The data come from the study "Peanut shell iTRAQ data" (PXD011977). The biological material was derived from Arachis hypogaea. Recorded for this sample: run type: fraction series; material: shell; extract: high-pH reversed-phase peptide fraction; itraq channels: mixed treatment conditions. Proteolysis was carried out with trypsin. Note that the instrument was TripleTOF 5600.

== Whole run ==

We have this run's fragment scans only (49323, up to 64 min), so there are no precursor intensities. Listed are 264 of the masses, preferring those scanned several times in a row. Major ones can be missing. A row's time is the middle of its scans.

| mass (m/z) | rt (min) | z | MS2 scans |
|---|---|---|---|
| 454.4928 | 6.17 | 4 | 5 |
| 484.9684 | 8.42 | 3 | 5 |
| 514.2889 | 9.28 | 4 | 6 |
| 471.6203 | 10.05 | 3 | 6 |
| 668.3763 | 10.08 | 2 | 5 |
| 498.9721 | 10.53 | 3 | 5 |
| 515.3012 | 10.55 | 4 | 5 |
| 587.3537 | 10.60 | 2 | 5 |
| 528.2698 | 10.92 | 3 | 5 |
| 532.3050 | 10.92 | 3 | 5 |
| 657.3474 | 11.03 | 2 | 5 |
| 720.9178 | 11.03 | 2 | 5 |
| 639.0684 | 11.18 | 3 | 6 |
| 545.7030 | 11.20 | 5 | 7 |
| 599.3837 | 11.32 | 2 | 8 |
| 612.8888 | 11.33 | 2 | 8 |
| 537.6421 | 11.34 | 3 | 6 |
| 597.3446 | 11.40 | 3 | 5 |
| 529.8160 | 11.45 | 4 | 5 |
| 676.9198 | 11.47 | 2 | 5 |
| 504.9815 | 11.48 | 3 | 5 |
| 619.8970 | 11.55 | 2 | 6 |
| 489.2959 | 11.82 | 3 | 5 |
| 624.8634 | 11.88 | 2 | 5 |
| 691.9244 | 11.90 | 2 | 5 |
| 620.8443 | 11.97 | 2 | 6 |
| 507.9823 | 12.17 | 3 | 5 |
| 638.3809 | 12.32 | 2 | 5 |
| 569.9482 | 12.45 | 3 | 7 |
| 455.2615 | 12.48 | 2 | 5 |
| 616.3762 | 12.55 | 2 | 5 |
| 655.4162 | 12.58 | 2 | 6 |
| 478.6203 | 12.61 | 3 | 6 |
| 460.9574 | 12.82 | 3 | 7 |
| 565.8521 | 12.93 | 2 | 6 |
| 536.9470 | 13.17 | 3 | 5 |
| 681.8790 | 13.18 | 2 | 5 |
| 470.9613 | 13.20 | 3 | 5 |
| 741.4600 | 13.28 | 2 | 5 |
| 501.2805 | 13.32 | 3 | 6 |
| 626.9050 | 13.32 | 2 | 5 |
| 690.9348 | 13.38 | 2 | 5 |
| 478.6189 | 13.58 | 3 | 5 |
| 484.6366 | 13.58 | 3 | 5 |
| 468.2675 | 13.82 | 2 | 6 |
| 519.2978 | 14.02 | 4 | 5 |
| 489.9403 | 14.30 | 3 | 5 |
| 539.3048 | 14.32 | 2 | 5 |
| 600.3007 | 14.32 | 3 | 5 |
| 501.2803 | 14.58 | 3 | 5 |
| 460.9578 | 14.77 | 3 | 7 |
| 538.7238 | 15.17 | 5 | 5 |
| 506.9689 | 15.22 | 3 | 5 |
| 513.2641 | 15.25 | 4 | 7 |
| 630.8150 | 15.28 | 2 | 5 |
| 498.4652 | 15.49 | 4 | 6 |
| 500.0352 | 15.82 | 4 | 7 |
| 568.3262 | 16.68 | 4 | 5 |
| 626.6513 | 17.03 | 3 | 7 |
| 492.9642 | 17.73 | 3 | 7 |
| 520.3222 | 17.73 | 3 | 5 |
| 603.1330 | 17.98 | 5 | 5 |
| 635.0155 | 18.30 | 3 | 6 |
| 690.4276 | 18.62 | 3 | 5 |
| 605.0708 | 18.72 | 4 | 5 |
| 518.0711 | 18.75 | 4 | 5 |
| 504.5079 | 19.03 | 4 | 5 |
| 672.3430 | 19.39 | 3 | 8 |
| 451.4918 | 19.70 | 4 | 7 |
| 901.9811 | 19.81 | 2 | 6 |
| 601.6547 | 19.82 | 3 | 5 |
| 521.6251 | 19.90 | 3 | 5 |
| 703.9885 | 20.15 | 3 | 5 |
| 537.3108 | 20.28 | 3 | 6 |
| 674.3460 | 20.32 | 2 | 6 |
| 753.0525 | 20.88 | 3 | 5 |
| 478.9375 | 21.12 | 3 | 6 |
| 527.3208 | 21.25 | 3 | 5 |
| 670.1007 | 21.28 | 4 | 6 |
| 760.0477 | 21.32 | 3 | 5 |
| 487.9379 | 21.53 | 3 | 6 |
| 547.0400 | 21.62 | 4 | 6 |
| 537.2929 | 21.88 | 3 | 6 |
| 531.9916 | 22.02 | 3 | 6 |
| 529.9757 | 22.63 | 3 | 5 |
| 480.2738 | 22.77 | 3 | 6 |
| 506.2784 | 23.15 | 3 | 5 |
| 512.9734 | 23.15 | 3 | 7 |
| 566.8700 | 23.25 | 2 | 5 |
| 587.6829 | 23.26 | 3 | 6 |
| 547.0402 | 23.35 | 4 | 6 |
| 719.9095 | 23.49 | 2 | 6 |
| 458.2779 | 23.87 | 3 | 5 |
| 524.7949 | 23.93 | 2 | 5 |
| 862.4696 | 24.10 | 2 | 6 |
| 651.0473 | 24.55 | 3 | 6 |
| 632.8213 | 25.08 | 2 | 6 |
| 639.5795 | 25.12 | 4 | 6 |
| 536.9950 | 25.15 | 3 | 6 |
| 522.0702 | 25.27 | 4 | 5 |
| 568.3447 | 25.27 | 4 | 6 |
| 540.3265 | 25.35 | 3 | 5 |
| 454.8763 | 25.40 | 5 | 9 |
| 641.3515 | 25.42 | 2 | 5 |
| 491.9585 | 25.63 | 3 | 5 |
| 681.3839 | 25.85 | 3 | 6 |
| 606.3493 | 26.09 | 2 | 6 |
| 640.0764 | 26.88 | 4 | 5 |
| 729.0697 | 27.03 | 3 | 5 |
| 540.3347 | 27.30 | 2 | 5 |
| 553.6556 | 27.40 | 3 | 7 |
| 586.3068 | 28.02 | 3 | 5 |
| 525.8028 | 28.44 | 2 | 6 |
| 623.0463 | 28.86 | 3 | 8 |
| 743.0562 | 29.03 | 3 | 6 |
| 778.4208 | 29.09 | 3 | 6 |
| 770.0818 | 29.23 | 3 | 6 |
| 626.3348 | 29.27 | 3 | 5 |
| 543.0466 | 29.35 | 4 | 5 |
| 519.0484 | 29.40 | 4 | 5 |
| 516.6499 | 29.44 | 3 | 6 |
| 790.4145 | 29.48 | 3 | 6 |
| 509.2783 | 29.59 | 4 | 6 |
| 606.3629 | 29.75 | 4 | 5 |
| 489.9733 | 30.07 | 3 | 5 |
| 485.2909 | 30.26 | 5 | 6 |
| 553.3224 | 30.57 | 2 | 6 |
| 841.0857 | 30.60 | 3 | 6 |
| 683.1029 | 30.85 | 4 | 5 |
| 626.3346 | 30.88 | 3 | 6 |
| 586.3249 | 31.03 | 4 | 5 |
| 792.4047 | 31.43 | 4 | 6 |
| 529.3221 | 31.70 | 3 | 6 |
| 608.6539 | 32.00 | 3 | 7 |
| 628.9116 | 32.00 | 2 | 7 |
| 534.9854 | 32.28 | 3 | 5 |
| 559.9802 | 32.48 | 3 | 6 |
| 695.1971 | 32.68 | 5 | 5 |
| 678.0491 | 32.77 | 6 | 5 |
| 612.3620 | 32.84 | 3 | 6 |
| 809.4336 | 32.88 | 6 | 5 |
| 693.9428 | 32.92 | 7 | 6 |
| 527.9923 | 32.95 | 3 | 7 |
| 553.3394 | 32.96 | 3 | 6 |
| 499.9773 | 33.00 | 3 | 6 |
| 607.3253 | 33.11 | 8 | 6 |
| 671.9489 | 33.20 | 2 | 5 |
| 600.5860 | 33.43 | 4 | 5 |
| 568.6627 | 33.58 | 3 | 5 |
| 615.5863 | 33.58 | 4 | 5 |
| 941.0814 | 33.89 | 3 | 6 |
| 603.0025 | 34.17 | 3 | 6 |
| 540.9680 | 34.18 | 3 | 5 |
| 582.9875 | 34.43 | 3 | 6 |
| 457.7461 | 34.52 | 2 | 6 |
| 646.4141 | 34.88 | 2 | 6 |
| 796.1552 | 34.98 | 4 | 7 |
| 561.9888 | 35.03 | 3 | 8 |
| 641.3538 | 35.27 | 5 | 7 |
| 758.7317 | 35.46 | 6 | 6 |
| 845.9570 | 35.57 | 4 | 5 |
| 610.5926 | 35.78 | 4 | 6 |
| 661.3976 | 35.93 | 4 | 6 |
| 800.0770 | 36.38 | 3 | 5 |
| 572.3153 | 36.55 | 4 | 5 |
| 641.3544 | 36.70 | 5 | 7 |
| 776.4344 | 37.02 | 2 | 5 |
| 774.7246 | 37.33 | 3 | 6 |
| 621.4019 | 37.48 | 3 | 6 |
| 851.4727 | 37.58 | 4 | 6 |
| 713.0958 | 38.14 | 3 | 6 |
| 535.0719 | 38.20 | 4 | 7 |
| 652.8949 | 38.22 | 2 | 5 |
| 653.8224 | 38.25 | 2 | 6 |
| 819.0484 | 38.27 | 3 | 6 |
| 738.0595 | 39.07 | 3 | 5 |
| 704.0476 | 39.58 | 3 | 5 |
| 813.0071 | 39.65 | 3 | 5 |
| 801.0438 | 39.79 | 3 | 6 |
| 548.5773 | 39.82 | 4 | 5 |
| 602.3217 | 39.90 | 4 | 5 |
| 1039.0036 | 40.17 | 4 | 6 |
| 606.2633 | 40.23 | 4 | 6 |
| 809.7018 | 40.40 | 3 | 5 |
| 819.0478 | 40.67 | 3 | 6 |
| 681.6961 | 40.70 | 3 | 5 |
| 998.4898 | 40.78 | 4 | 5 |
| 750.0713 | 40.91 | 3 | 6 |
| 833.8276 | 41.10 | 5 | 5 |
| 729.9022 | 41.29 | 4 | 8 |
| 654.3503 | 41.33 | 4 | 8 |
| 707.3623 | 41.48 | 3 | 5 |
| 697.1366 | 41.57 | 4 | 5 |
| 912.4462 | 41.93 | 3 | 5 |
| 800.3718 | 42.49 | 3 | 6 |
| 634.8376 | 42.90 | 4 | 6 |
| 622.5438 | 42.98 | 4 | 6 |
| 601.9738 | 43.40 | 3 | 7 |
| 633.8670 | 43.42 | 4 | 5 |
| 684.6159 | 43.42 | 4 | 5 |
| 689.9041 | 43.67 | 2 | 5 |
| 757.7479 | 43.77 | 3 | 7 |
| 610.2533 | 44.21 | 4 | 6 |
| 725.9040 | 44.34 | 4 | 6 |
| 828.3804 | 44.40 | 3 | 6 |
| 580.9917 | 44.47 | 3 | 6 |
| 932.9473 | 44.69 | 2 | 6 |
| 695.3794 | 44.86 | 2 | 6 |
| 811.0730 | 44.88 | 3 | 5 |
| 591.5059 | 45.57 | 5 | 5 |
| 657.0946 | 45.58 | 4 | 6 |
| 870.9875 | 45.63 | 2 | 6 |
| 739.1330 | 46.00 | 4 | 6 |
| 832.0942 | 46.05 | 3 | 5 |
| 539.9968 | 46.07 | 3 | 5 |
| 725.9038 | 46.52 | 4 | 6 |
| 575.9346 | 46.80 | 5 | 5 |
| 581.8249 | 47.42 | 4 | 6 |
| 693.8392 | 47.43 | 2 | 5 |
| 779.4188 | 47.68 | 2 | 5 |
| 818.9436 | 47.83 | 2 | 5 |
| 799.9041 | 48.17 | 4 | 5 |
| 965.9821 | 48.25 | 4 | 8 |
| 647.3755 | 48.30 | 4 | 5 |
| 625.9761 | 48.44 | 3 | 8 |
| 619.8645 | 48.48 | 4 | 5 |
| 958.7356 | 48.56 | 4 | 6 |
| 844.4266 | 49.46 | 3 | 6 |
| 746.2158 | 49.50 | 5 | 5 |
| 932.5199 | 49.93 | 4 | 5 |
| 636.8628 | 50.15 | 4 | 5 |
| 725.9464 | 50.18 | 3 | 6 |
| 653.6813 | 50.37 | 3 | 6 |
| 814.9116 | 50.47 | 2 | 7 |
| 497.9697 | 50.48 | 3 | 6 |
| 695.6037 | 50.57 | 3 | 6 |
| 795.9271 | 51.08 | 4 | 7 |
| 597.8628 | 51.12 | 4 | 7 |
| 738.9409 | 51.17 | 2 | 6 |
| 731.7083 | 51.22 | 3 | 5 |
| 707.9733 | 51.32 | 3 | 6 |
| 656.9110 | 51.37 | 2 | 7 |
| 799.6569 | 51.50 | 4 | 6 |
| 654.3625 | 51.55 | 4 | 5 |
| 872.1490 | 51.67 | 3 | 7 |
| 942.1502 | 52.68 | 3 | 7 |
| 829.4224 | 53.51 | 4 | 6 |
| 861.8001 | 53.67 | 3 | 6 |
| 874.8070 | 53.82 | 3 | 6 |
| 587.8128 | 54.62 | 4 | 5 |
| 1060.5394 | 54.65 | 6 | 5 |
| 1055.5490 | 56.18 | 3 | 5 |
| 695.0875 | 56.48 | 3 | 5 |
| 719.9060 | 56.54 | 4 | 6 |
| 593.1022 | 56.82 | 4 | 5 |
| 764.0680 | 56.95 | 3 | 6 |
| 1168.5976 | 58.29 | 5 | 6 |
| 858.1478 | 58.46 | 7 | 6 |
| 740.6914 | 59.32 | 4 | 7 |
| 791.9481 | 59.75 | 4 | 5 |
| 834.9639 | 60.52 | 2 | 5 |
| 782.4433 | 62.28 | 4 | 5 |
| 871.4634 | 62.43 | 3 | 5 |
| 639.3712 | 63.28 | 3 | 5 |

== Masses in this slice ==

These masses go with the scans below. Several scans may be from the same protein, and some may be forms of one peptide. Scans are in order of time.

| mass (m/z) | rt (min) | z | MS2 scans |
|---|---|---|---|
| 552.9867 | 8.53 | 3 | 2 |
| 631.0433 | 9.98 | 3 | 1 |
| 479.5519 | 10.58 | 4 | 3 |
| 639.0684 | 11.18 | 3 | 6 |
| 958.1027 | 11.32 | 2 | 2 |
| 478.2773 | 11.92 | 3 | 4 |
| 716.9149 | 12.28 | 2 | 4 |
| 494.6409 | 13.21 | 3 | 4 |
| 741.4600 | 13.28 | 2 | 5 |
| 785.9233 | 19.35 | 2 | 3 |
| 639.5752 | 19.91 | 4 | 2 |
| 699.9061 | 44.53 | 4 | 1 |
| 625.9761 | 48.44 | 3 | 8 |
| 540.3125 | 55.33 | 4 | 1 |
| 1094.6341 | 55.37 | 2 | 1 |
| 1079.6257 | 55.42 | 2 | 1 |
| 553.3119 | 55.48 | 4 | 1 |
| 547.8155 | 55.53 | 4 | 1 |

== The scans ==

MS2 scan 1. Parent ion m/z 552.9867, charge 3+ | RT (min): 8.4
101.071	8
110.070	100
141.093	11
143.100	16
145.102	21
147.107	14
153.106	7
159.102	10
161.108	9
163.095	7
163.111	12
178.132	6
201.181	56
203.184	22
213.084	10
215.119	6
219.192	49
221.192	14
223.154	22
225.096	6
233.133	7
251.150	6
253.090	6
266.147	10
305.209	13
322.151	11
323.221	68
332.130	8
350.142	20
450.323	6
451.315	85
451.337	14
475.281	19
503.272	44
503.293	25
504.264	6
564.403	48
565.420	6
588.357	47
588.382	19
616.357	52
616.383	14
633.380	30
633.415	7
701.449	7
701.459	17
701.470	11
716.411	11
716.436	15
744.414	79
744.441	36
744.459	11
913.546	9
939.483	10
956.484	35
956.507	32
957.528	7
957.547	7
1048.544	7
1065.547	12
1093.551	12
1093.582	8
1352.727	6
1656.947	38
Suggested sequence: [+304.2054]-Q[-17.0265]SLQPDHIK[+304.2054], 0.65 or something unlisted, 0.35
Assignments: 110.070 -> immonium H, 451.315 -> y1, 744.414 -> b4, 616.357 -> b3, 564.403 -> y2, 588.357 -> a3, 503.272 -> b2, 1656.947 -> prec, 956.507 -> b6, 223.154 -> HI-28 internal, 350.142 -> PDH internal, 475.281 -> a2, 701.459 -> y3, 305.209 -> intact tag, 1093.551 -> b7, 213.084 -> PD internal, 939.483 -> b6-17, 913.546 -> y5, 101.071 -> immonium Q, 253.090 -> DH internal, 251.150 -> HI internal, 225.096 -> DH-28 internal

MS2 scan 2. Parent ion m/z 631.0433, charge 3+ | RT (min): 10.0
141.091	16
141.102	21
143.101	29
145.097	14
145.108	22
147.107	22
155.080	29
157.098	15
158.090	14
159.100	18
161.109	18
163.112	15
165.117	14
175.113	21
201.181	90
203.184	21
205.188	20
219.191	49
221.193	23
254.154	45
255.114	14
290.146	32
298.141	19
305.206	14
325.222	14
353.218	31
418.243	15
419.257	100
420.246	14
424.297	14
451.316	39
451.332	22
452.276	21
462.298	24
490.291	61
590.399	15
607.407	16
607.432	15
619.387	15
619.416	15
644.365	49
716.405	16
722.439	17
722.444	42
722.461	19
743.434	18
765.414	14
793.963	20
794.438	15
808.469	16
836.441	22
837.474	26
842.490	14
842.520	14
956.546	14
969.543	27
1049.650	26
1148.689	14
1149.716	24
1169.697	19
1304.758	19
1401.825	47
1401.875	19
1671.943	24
Suggested sequence: [+304.2054]-NAPGVVVIDDRK[+304.2054], 0.99
Assignments: 419.257 -> b1, 490.291 -> b2, 644.365 -> b4, 1401.825 -> y10, 722.444 -> y3, 451.316 -> y1, 353.218 -> y3-17(2+), 837.474 -> y4, 462.298 -> a2, 1169.697 -> b9, 1304.758 -> y9, 743.434 -> b5, 590.399 -> y2-17, 842.490 -> b6, 1148.689 -> y7

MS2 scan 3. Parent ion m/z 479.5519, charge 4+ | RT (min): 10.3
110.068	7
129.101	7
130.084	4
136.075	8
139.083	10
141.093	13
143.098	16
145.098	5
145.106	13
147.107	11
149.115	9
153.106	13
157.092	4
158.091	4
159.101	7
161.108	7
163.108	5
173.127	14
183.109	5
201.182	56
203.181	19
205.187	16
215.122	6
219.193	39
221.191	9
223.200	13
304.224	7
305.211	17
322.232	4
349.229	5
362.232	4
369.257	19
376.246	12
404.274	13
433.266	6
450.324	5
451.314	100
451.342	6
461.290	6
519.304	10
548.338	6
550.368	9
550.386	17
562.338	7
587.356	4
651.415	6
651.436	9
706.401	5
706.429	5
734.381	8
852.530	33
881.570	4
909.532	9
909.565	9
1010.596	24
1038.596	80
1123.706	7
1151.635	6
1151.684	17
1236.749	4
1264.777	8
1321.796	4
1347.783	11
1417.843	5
Suggested sequence: [+304.2054]-K[+304.2054]N[+0.9840]GEILTVK[+304.2054], 0.99
Assignments: 451.314 -> y1, 1038.596 -> b4, 852.530 -> b2, 369.257 -> b1(2+), 1151.684 -> b5, 305.211 -> intact tag, 550.386 -> y2, 1347.783 -> b7-18, 651.436 -> y3, 909.565 -> b3, 1264.777 -> b6, 881.570 -> a3

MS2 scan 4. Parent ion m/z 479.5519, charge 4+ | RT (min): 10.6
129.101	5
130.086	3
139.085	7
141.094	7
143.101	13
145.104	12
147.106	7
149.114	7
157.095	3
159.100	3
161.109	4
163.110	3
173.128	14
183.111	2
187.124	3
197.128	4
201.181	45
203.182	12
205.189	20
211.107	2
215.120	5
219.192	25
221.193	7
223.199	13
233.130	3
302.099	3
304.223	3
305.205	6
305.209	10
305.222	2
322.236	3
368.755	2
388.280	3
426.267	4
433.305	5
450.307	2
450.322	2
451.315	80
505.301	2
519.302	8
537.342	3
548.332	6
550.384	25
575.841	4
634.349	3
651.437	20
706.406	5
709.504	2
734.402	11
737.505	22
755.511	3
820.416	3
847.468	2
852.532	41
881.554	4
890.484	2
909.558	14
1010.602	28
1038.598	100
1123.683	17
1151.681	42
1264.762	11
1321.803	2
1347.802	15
Same precursor as scan 3 and at about the same time. Shared peaks include scan 3's b2, b3, b4, b5, b6, y1, y2 and y3.
Suggested sequence: [+304.2054]-K[+304.2054]N[+0.9840]GEILTVK[+304.2054], 0.99
Assignments: 1038.598 -> b4, 451.315 -> y1, 1151.681 -> b5, 852.532 -> b2, 1010.602 -> a4, 550.384 -> y2, 737.505 -> b1, 651.437 -> y3, 1123.683 -> a5, 1347.802 -> b7-18, 909.558 -> b3, 1264.762 -> b6, 305.209 -> intact tag, 433.305 -> y1-18, 881.554 -> a3, 302.099 -> N[+0.9840]GE internal, 709.504 -> a1

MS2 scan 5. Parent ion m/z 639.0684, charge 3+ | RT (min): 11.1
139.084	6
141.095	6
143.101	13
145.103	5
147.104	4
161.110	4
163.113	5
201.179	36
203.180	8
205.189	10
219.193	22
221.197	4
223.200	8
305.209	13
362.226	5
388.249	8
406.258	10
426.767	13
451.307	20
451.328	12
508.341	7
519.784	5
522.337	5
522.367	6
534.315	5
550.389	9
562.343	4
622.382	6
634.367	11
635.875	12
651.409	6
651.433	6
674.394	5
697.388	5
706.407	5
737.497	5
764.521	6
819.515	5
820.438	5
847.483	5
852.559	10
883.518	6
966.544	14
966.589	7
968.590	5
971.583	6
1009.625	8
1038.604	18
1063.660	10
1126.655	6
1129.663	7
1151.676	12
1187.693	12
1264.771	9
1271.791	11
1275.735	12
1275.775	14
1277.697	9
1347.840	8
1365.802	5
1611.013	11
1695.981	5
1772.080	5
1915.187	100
Same neutral mass as scan 3, at another charge. Shared peaks include that scan's b4, b5, b6, y2 and y3.
Suggested sequence: [+304.2054]-K[+304.2054]N[+0.9840]GEILTVK[+304.2054], 0.50 or something unlisted, 0.50
Assignments: 1915.187 -> prec, 1038.604 -> b4, 426.767 -> b2(2+), 1151.676 -> b5, 1063.660 -> y7, 550.389 -> y2, 1264.771 -> b6, 651.433 -> y3, 764.521 -> y4, 1365.802 -> b7

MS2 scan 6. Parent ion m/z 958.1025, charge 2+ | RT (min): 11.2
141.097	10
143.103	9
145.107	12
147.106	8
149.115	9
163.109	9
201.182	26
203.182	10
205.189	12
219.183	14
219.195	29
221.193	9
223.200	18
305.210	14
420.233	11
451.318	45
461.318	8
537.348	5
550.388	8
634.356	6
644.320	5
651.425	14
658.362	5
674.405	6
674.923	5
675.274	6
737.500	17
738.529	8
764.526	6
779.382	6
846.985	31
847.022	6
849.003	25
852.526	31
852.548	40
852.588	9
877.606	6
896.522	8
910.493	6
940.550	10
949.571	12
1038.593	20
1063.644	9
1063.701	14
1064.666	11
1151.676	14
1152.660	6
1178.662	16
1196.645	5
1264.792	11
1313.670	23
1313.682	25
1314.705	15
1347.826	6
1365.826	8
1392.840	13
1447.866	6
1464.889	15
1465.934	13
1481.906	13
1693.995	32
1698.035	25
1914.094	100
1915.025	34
The same neutral mass as scan 3, at another charge. The peaks in common include that scan's b2, b4, b5, b6, y1, y2 and y3.
Suggested sequence: [+304.2054]-K[+304.2054]N[+0.9840]GEILTVK[+304.2054], 0.95
Assignments: 451.318 -> y1, 852.548 -> b2, 1038.593 -> b4, 737.500 -> b1, 1464.889 -> b8, 651.425 -> y3, 1151.676 -> b5, 949.571 -> prec-17(2+), 1264.792 -> b6, 1365.826 -> b7, 550.388 -> y2, 1447.866 -> b8-17, 764.526 -> y4, 877.606 -> y5, 674.405 -> b7-18(2+), 1347.826 -> b7-18

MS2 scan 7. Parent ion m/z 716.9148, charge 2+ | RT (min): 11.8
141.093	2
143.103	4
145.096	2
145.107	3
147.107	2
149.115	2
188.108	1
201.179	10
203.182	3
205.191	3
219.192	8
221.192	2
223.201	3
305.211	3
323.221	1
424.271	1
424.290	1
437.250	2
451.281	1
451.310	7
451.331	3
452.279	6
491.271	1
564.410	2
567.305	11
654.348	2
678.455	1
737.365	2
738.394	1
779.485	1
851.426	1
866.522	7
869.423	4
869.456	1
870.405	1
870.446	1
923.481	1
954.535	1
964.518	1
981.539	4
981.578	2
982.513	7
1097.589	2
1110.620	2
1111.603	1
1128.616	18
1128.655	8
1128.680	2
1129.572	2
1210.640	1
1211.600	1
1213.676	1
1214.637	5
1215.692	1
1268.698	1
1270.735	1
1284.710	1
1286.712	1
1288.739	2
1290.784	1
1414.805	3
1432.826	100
Suggested sequence: [+304.2054]-FDSTNIK[+304.2054], 0.99
Assignments: 1432.826 -> prec, 567.305 -> b2, 866.522 -> y5, 982.513 -> b6, 451.310 -> y1, 452.279 -> b1, 981.539 -> y6, 869.423 -> b5, 305.211 -> intact tag, 654.348 -> b3, 564.410 -> y2, 737.365 -> b4-18, 678.455 -> y3, 424.290 -> a1, 964.518 -> b6-18, 851.426 -> b5-18, 491.271 -> y6(2+), 779.485 -> y4

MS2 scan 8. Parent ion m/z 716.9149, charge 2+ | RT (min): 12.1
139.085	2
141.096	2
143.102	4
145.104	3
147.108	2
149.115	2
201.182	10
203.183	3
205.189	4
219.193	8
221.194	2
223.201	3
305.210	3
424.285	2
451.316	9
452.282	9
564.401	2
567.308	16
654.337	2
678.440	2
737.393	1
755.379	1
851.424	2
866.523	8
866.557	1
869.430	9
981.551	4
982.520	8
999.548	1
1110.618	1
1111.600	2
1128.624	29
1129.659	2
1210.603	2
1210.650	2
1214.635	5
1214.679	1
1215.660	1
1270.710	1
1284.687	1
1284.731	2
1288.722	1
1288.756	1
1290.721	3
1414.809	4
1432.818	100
Same precursor as scan 7 and at about the same time. Recurring here: scan 7's b3, b5, b6, y1, y2, y3, y5 and y6.
Suggested sequence: [+304.2054]-FDSTNIK[+304.2054], 0.99
Assignments: 1432.818 -> prec, 567.308 -> b2, 869.430 -> b5, 452.282 -> b1, 451.316 -> y1, 866.523 -> y5, 982.520 -> b6, 981.551 -> y6, 305.210 -> intact tag, 654.337 -> b3, 424.285 -> a1, 564.401 -> y2, 678.440 -> y3, 851.424 -> b5-18, 755.379 -> b4

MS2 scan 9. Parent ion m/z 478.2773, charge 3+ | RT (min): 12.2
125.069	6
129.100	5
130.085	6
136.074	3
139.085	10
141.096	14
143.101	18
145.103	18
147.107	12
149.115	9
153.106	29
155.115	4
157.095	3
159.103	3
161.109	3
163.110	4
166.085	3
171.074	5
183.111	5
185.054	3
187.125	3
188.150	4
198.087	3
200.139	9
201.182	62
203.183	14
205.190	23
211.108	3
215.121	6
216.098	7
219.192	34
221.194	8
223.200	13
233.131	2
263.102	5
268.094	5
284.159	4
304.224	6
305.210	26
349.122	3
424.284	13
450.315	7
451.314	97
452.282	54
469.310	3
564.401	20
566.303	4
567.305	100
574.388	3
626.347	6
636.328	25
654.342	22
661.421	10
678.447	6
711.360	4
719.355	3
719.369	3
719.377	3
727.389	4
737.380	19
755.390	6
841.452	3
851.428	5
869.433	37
The same neutral mass as scan 7, in a different charge state and at about the same time. The peaks in common include scan 7's b1, b2, b3, b5, y1, y2 and y3.
Suggested sequence: [+304.2054]-FDSTNIK[+304.2054], 0.99
Assignments: 567.305 -> b2, 451.314 -> y1, 452.282 -> b1, 869.433 -> b5, 636.328 -> b3-18, 654.342 -> b3, 564.401 -> y2, 737.380 -> b4-18, 424.284 -> a1, 661.421 -> y3-17, 216.098 -> TN internal, 626.347 -> a3, 678.447 -> y3, 755.390 -> b4, 851.428 -> b5-18, 727.389 -> a4, 198.087 -> TN-18 internal

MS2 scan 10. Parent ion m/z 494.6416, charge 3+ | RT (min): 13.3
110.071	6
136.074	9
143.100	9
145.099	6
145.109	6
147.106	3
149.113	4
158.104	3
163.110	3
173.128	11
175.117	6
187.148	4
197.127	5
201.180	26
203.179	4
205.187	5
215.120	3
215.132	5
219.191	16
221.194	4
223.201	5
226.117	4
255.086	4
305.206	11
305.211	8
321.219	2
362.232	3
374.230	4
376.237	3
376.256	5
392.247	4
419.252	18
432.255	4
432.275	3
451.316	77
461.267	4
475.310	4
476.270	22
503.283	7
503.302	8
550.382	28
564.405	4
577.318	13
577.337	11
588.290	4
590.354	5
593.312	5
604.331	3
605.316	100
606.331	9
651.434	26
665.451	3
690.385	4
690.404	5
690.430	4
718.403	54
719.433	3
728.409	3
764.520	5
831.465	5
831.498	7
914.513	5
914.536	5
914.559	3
Relative to scan 3, the neutral mass is about 433.28 Da lighter. The peaks in common include scan 3's y1, y2 and y3. Moved by the same mass: scan 3's b2 to 419.252 (b1 here), b4 to 605.316 (b3 here), b5 to 718.403 (b4 here), b6 to 831.498 (b5 here).
Suggested sequence: [+304.2054]-NGEILTVK[+304.2054], 0.99
Assignments: 605.316 -> b3, 451.316 -> y1, 718.403 -> b4, 550.382 -> y2, 651.434 -> y3, 476.270 -> b2, 419.252 -> b1, 577.318 -> a3, 305.211 -> intact tag, 831.498 -> b5, 914.536 -> b6-18, 764.520 -> y4, 690.404 -> a4, 588.290 -> b3-17

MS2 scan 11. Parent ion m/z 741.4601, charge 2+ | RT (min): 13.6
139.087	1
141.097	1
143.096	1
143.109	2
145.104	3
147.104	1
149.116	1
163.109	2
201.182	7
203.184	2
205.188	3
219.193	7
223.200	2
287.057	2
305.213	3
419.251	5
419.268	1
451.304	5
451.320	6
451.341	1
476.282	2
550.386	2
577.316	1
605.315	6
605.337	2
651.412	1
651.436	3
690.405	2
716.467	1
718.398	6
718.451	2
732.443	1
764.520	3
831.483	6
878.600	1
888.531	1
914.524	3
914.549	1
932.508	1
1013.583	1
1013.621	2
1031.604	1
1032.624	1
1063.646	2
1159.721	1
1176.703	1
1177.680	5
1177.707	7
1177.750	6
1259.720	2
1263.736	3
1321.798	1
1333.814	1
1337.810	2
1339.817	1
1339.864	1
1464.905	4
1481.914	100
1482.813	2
The same neutral mass as scan 10, in a different charge state and at about the same time. The peaks in common include scan 10's b2, b3, b4, b5, y1, y2, y3 and y4.
Suggested sequence: [+304.2054]-NGEILTVK[+304.2054], 0.99
Assignments: 1481.914 -> prec, 718.398 -> b4, 605.315 -> b3, 831.483 -> b5, 451.320 -> y1, 419.251 -> b1, 914.524 -> b6-18, 651.436 -> y3, 305.213 -> intact tag, 764.520 -> y4, 476.282 -> b2, 550.386 -> y2, 690.405 -> a4, 1063.646 -> y7, 1013.583 -> b7-18, 1031.604 -> b7, 577.316 -> a3, 732.443 -> prec-18(2+)

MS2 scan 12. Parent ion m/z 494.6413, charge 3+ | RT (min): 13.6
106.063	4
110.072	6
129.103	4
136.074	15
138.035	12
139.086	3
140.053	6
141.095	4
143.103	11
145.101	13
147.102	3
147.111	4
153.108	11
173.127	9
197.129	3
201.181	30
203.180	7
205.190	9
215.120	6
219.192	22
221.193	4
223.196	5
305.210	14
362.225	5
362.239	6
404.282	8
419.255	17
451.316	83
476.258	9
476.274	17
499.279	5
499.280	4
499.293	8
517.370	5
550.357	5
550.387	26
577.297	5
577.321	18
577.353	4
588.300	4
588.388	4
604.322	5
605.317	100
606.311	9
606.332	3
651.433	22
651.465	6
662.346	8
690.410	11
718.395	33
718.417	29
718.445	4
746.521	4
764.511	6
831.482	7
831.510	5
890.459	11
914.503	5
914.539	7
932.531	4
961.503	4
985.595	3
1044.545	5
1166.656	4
Same precursor as scan 10 and at about the same time. The peaks in common include that scan's b2, b3, b4, b5, y1, y2, y3 and y4.
Suggested sequence: [+304.2054]-NGEILTVK[+304.2054], 0.99
Assignments: 605.317 -> b3, 451.316 -> y1, 718.395 -> b4, 550.387 -> y2, 651.433 -> y3, 577.321 -> a3, 476.274 -> b2, 419.255 -> b1, 305.210 -> intact tag, 690.410 -> a4, 831.482 -> b5, 764.511 -> y4, 932.531 -> b6

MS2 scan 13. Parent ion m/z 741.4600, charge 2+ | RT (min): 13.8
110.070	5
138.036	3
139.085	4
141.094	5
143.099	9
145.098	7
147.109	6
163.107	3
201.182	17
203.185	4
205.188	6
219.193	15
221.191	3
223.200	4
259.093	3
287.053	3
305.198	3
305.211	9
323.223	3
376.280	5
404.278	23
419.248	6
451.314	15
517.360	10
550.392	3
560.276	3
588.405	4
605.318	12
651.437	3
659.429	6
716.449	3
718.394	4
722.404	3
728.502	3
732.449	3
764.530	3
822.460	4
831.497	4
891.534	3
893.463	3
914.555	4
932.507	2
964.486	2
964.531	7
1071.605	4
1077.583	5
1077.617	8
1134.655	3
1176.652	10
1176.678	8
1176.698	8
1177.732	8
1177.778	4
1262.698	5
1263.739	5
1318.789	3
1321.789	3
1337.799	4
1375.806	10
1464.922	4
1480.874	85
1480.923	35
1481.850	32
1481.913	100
The same precursor as scan 11 and at about the same time. Recurring here: scan 11's b1, b3, b4, b5, y1, y2, y3 and y4.
Suggested sequence: [+304.2054]-NGEILTVK[+304.2054], 0.90
Assignments: 1481.913 -> prec, 451.314 -> y1, 605.318 -> b3, 305.211 -> intact tag, 419.248 -> b1, 718.394 -> b4, 831.497 -> b5, 651.437 -> y3, 764.530 -> y4, 732.449 -> prec-18(2+), 550.392 -> y2

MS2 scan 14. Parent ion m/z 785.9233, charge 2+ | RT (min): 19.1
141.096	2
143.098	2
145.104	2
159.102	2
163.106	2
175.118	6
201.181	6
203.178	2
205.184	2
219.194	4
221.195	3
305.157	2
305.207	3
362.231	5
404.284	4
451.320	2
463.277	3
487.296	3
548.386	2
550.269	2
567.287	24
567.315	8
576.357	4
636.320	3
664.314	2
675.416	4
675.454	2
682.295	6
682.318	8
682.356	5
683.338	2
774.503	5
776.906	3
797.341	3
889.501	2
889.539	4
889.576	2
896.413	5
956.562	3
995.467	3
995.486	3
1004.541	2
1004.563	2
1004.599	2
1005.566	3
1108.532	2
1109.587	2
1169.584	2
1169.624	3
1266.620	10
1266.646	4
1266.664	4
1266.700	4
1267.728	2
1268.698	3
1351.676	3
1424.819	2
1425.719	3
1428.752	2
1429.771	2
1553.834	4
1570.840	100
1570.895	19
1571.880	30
Suggested sequence: [+304.2054]-GTIVVDN[+0.9840]SSAFR, 0.99
Assignments: 1570.840 -> prec, 567.287 -> y5, 682.318 -> y6, 175.118 -> y1, 896.413 -> y8, 362.231 -> b1, 774.503 -> b5, 889.539 -> b6, 576.357 -> b3, 995.486 -> y9, 776.906 -> prec-18(2+), 463.277 -> b2, 797.341 -> y7, 664.314 -> y6-18, 1004.563 -> b7, 550.269 -> y5-17, 305.157 -> y2-17

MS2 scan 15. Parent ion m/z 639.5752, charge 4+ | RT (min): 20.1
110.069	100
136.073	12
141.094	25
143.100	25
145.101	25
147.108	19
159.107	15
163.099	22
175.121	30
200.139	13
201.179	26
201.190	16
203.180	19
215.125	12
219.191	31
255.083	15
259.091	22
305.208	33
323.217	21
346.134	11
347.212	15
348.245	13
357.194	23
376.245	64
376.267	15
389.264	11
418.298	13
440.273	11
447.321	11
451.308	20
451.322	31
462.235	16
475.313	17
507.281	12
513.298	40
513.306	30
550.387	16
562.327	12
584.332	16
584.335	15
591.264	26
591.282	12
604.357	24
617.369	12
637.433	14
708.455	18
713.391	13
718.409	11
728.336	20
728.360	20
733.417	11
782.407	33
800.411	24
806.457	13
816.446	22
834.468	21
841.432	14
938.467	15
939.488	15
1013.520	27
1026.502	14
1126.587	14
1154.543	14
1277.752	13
Suggested sequence: [+304.2054]-AHAESVNLQFESPLHEDTAR, 0.99
Assignments: 110.069 -> immonium H, 376.245 -> b1, 782.407 -> b5-18, 175.121 -> y1, 513.306 -> b2, 1013.520 -> b7, 800.411 -> b5, 357.194 -> b4(2+), 728.336 -> y6, 462.235 -> y4, 584.335 -> b3, 938.467 -> y8, 1154.543 -> y10, 841.432 -> y7, 713.391 -> b4, 591.282 -> y5

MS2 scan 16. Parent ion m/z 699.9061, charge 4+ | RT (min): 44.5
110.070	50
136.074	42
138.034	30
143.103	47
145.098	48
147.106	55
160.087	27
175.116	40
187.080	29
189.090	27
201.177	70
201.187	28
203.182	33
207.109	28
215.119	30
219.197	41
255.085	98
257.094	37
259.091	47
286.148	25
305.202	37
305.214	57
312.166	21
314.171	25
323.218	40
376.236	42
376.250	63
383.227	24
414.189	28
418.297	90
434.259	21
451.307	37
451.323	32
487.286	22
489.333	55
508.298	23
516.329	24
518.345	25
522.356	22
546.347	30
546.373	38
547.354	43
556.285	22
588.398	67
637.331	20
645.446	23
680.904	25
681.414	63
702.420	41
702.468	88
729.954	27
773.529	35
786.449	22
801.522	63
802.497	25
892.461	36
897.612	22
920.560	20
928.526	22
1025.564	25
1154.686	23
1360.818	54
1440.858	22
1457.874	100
Suggested sequence: [+304.2054]-IQVGVFSATMPPEALEITRK[+304.2054] picked at isotope +1, 0.55 or something unlisted, 0.45
Assignments: 1457.874 -> y10, 418.297 -> b1, 801.522 -> b5, 305.214 -> intact tag, 1360.818 -> y9, 547.354 -> b2 isotope, 451.323 -> y1, 546.347 -> b2, 680.904 -> y9(2+), 786.449 -> y11-17(2+), 1440.858 -> y10-17

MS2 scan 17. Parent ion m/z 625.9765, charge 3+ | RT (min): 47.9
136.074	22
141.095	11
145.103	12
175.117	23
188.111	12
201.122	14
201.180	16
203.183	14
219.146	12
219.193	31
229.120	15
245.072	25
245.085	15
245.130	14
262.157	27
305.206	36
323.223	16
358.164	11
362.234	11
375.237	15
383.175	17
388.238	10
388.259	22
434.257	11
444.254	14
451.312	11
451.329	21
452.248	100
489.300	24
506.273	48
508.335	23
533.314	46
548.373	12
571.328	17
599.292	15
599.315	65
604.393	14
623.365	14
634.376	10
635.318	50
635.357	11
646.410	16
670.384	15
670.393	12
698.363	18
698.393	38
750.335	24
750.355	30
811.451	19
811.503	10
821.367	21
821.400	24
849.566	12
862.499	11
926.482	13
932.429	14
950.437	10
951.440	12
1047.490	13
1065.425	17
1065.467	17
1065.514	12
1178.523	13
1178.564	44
Suggested sequence: [+304.2054]-M[+15.9949]FVLDEADEMLSR, 0.99
Assignments: 452.248 -> b1, 599.315 -> b2, 635.318 -> y5, 506.273 -> y4, 698.393 -> b3, 750.355 -> y6, 175.117 -> y1, 821.367 -> y7, 571.328 -> a2, 1065.467 -> y9, 375.237 -> y3, 245.130 -> y4-17(2+), 932.429 -> y8-18, 1178.523 -> y10, 926.482 -> b5, 670.393 -> a3, 358.164 -> LDE internal, 862.499 -> b5-64, 950.437 -> y8

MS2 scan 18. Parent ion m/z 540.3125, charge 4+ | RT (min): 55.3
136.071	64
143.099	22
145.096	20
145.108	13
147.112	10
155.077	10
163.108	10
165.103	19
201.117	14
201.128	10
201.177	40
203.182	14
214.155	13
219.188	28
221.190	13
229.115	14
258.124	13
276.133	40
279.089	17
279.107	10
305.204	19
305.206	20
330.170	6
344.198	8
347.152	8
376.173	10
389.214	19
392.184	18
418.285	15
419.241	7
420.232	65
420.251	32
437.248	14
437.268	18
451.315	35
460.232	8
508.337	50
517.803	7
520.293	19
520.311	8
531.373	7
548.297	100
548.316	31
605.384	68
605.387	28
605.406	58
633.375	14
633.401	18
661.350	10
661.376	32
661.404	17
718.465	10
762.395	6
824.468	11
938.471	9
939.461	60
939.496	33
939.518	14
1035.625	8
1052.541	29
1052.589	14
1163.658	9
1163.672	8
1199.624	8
Suggested sequence: [+304.2054]-DQIYDIFQLLPGK[+304.2054], 0.99
Assignments: 548.297 -> b2, 420.232 -> b1, 939.461 -> b5, 508.337 -> y2, 451.315 -> y1, 661.376 -> b3, 1052.541 -> b6, 605.387 -> y3, 389.214 -> IFQ internal, 633.375 -> a3, 718.465 -> y4, 1199.624 -> b7, 520.311 -> a2

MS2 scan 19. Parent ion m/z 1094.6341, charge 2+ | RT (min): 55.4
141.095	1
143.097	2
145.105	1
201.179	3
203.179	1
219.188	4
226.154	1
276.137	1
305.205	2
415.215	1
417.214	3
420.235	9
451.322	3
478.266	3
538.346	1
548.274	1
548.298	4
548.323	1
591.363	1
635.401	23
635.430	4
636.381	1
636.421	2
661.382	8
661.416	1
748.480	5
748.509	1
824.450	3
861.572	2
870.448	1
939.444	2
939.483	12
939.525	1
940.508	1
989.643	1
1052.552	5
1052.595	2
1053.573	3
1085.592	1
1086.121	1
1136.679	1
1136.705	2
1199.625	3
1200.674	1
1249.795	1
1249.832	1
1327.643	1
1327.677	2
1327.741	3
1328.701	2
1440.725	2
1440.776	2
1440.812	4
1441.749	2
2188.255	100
Suggested sequence: [+304.2054]-DQIYDIFQLLPSK[+304.2054], 0.99
Assignments: 2188.255 -> prec, 635.401 -> y3, 939.483 -> b5, 420.235 -> b1, 661.382 -> b3, 1052.552 -> b6, 748.480 -> y4, 548.298 -> b2, 451.322 -> y1, 1199.625 -> b7, 824.450 -> b4, 1440.776 -> b9, 1327.677 -> b8, 861.572 -> y5, 1136.705 -> y7, 538.346 -> y2, 1086.121 -> prec-17(2+), 1249.795 -> y8, 989.643 -> y6

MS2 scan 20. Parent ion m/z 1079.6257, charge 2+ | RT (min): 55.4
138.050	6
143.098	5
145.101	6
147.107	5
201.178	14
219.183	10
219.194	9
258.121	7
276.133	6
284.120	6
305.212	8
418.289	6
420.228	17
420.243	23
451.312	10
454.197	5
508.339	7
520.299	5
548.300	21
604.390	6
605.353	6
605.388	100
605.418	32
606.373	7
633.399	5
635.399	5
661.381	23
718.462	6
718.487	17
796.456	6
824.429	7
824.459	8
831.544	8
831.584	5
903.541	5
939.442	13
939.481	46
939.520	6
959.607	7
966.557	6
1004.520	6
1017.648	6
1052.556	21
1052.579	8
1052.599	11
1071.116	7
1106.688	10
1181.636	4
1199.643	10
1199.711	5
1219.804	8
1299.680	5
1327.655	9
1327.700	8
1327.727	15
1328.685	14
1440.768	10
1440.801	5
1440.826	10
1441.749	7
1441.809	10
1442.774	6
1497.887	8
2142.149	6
Same neutral mass as scan 18, at another charge and at about the same time. The peaks in common include that scan's b2, b3, b5, b6, b7, y1, y2 and y3.
Suggested sequence: [+304.2054]-DQIYDIFQLLPGK[+304.2054], 0.99
Assignments: 605.388 -> y3, 939.481 -> b5, 420.243 -> b1, 661.381 -> b3, 1052.556 -> b6, 548.300 -> b2, 718.487 -> y4, 1106.688 -> y7, 451.312 -> y1, 1440.768 -> b9, 1199.643 -> b7, 824.459 -> b4, 1327.700 -> b8, 305.212 -> intact tag, 1497.887 -> y10, 508.339 -> y2, 1071.116 -> prec-17(2+), 959.607 -> y6, 796.456 -> a4, 276.133 -> FQ internal, 633.399 -> a3, 520.299 -> a2, 1181.636 -> b7-18

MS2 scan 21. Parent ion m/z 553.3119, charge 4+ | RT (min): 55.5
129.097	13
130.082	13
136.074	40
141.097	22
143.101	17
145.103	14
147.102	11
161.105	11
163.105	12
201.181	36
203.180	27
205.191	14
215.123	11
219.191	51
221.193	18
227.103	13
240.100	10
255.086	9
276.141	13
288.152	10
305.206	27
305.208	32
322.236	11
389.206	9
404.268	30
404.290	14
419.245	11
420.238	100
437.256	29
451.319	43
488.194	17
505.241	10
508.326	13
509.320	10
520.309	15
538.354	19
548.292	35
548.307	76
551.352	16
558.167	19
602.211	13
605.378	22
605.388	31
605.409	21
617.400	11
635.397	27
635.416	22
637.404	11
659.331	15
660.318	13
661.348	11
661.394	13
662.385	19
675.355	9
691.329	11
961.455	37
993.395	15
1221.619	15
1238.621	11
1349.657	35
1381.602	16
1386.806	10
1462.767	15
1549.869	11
Compared with scan 19, this peptide measures about 21.96 Da heavier. The peaks in common include that scan's b1, b2, b3, y1, y2 and y3. Shifted by that mass: scan 19's b5 to 961.455, b8 to 1349.657, b9 to 1462.767.
Suggested sequence: [+304.2054]-DQIYDIFQLLPSK[+304.2054] plus a sodium ion in place of a proton (+21.982 Da), site not determined, 0.90
Assignments: 420.238 -> b1, 451.319 -> y1, 136.074 -> immonium Y, 961.455 -> b5, 1349.657 -> b8, 548.292 -> b2, 635.397 -> y3, 538.354 -> y2, 520.309 -> a2, 1221.619 -> b7, 1462.767 -> b9, 661.394 -> b3, 1549.869 -> y10, 617.400 -> y3-18, 1386.806 -> y9

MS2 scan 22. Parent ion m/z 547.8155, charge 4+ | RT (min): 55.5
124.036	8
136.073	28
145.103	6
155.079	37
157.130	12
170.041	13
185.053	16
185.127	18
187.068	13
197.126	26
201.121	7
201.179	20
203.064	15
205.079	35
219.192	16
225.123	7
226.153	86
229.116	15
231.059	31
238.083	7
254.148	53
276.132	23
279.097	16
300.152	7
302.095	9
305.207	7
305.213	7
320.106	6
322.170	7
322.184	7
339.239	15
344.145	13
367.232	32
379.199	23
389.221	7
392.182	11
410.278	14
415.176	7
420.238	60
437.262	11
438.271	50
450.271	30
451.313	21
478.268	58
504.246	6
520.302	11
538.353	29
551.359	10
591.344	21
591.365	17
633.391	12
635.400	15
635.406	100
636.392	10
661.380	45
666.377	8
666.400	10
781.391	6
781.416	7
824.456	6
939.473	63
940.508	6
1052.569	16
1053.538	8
The same neutral mass as scan 19, in a different charge state and at about the same time. Recurring here: scan 19's b1, b3, b4, b5, b6, y1, y2 and y3.
Suggested sequence: [+304.2054]-DQIYDIFQLLPSK[+304.2054], 0.99
Assignments: 939.473 -> b5, 420.238 -> b1, 661.380 -> b3, 538.353 -> y2, 136.073 -> immonium Y, 451.313 -> y1, 1052.569 -> b6, 635.400 -> y3, 633.391 -> a3, 392.182 -> IYD internal, 520.302 -> a2, 305.213 -> intact tag, 389.221 -> IFQ internal, 824.456 -> b4, 504.246 -> DIFQ internal

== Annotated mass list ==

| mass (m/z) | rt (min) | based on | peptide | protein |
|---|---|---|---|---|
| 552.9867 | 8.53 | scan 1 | [+304.2054]-Q[-17.0265]SLQPDHIK[+304.2054] (uncertain) | RNA helicase (A0A445CFQ1), if the peptide is right |
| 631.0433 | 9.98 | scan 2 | [+304.2054]-NAPGVVVIDDRK[+304.2054] | aspartate-semialdehyde dehydrogenase (A0A445DNJ6) |
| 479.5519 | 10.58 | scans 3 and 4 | [+304.2054]-K[+304.2054]N[+0.9840]GEILTVK[+304.2054] | Agglutinin (A0A444XSM6) |
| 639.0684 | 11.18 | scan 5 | [+304.2054]-K[+304.2054]N[+0.9840]GEILTVK[+304.2054] (uncertain) | Agglutinin (A0A444XSM6), if the peptide is right |
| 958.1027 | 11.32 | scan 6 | [+304.2054]-K[+304.2054]N[+0.9840]GEILTVK[+304.2054] | Agglutinin (A0A444XSM6) |
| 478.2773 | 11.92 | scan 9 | [+304.2054]-FDSTNIK[+304.2054] | Agglutinin (A0A444XSM6) |
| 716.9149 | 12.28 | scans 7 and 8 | [+304.2054]-FDSTNIK[+304.2054] | Agglutinin (A0A444XSM6) |
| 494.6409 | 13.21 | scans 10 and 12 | [+304.2054]-NGEILTVK[+304.2054] | Agglutinin (A0A444XSM6) |
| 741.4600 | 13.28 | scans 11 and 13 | [+304.2054]-NGEILTVK[+304.2054] | Agglutinin (A0A444XSM6) |
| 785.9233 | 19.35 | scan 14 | [+304.2054]-GTIVVDN[+0.9840]SSAFR | aspartate-semialdehyde dehydrogenase (A0A445DNJ6) |
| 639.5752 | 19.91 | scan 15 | [+304.2054]-AHAESVNLQFESPLHEDTAR | aspartate-semialdehyde dehydrogenase (A0A445DNJ6) |
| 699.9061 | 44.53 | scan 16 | [+304.2054]-IQVGVFSATMPPEALEITRK[+304.2054] picked at isotope +1 (uncertain) | RNA helicase (A0A445CFQ1), if the peptide is right |
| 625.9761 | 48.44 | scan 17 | [+304.2054]-M[+15.9949]FVLDEADEMLSR | RNA helicase (A0A445CFQ1) |
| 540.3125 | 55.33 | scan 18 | [+304.2054]-DQIYDIFQLLPGK[+304.2054] | a variant or close relative of RNA helicase (A0A445CFQ1) |
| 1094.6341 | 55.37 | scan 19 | [+304.2054]-DQIYDIFQLLPSK[+304.2054] | RNA helicase (A0A445CFQ1) |
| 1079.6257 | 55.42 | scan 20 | [+304.2054]-DQIYDIFQLLPGK[+304.2054] | a variant or close relative of RNA helicase (A0A445CFQ1) |
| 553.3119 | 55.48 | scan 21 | [+304.2054]-DQIYDIFQLLPSK[+304.2054] with a sodium ion in place of a proton (+21.982 Da); the site is not settled | RNA helicase (A0A445CFQ1) |
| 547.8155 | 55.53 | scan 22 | [+304.2054]-DQIYDIFQLLPSK[+304.2054] | RNA helicase (A0A445CFQ1) |

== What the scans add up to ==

- Scans 2, 14 and 15: 3 peptides of aspartate-semialdehyde dehydrogenase (Ahy_A03g010781, A0A445DNJ6). These scans cover residues 125-136, 283-302 and 307-318 of its 376 residues.
- Scans 3, 4, 6, 7, 8, 9, 10, 11, 12 and 13: 3 peptides of Agglutinin (Ahy_B09g099017, A0A444XSM6). These scans cover residues 37-43 and 201-209 of its 302 residues. Scan 5 may belong here too.
- Scans 17, 18, 19, 20, 21 and 22: 3 peptides of RNA helicase (Ahy_A07g036260, A0A445CFQ1) or of its close relatives. Scans 1 and 16 may belong here too.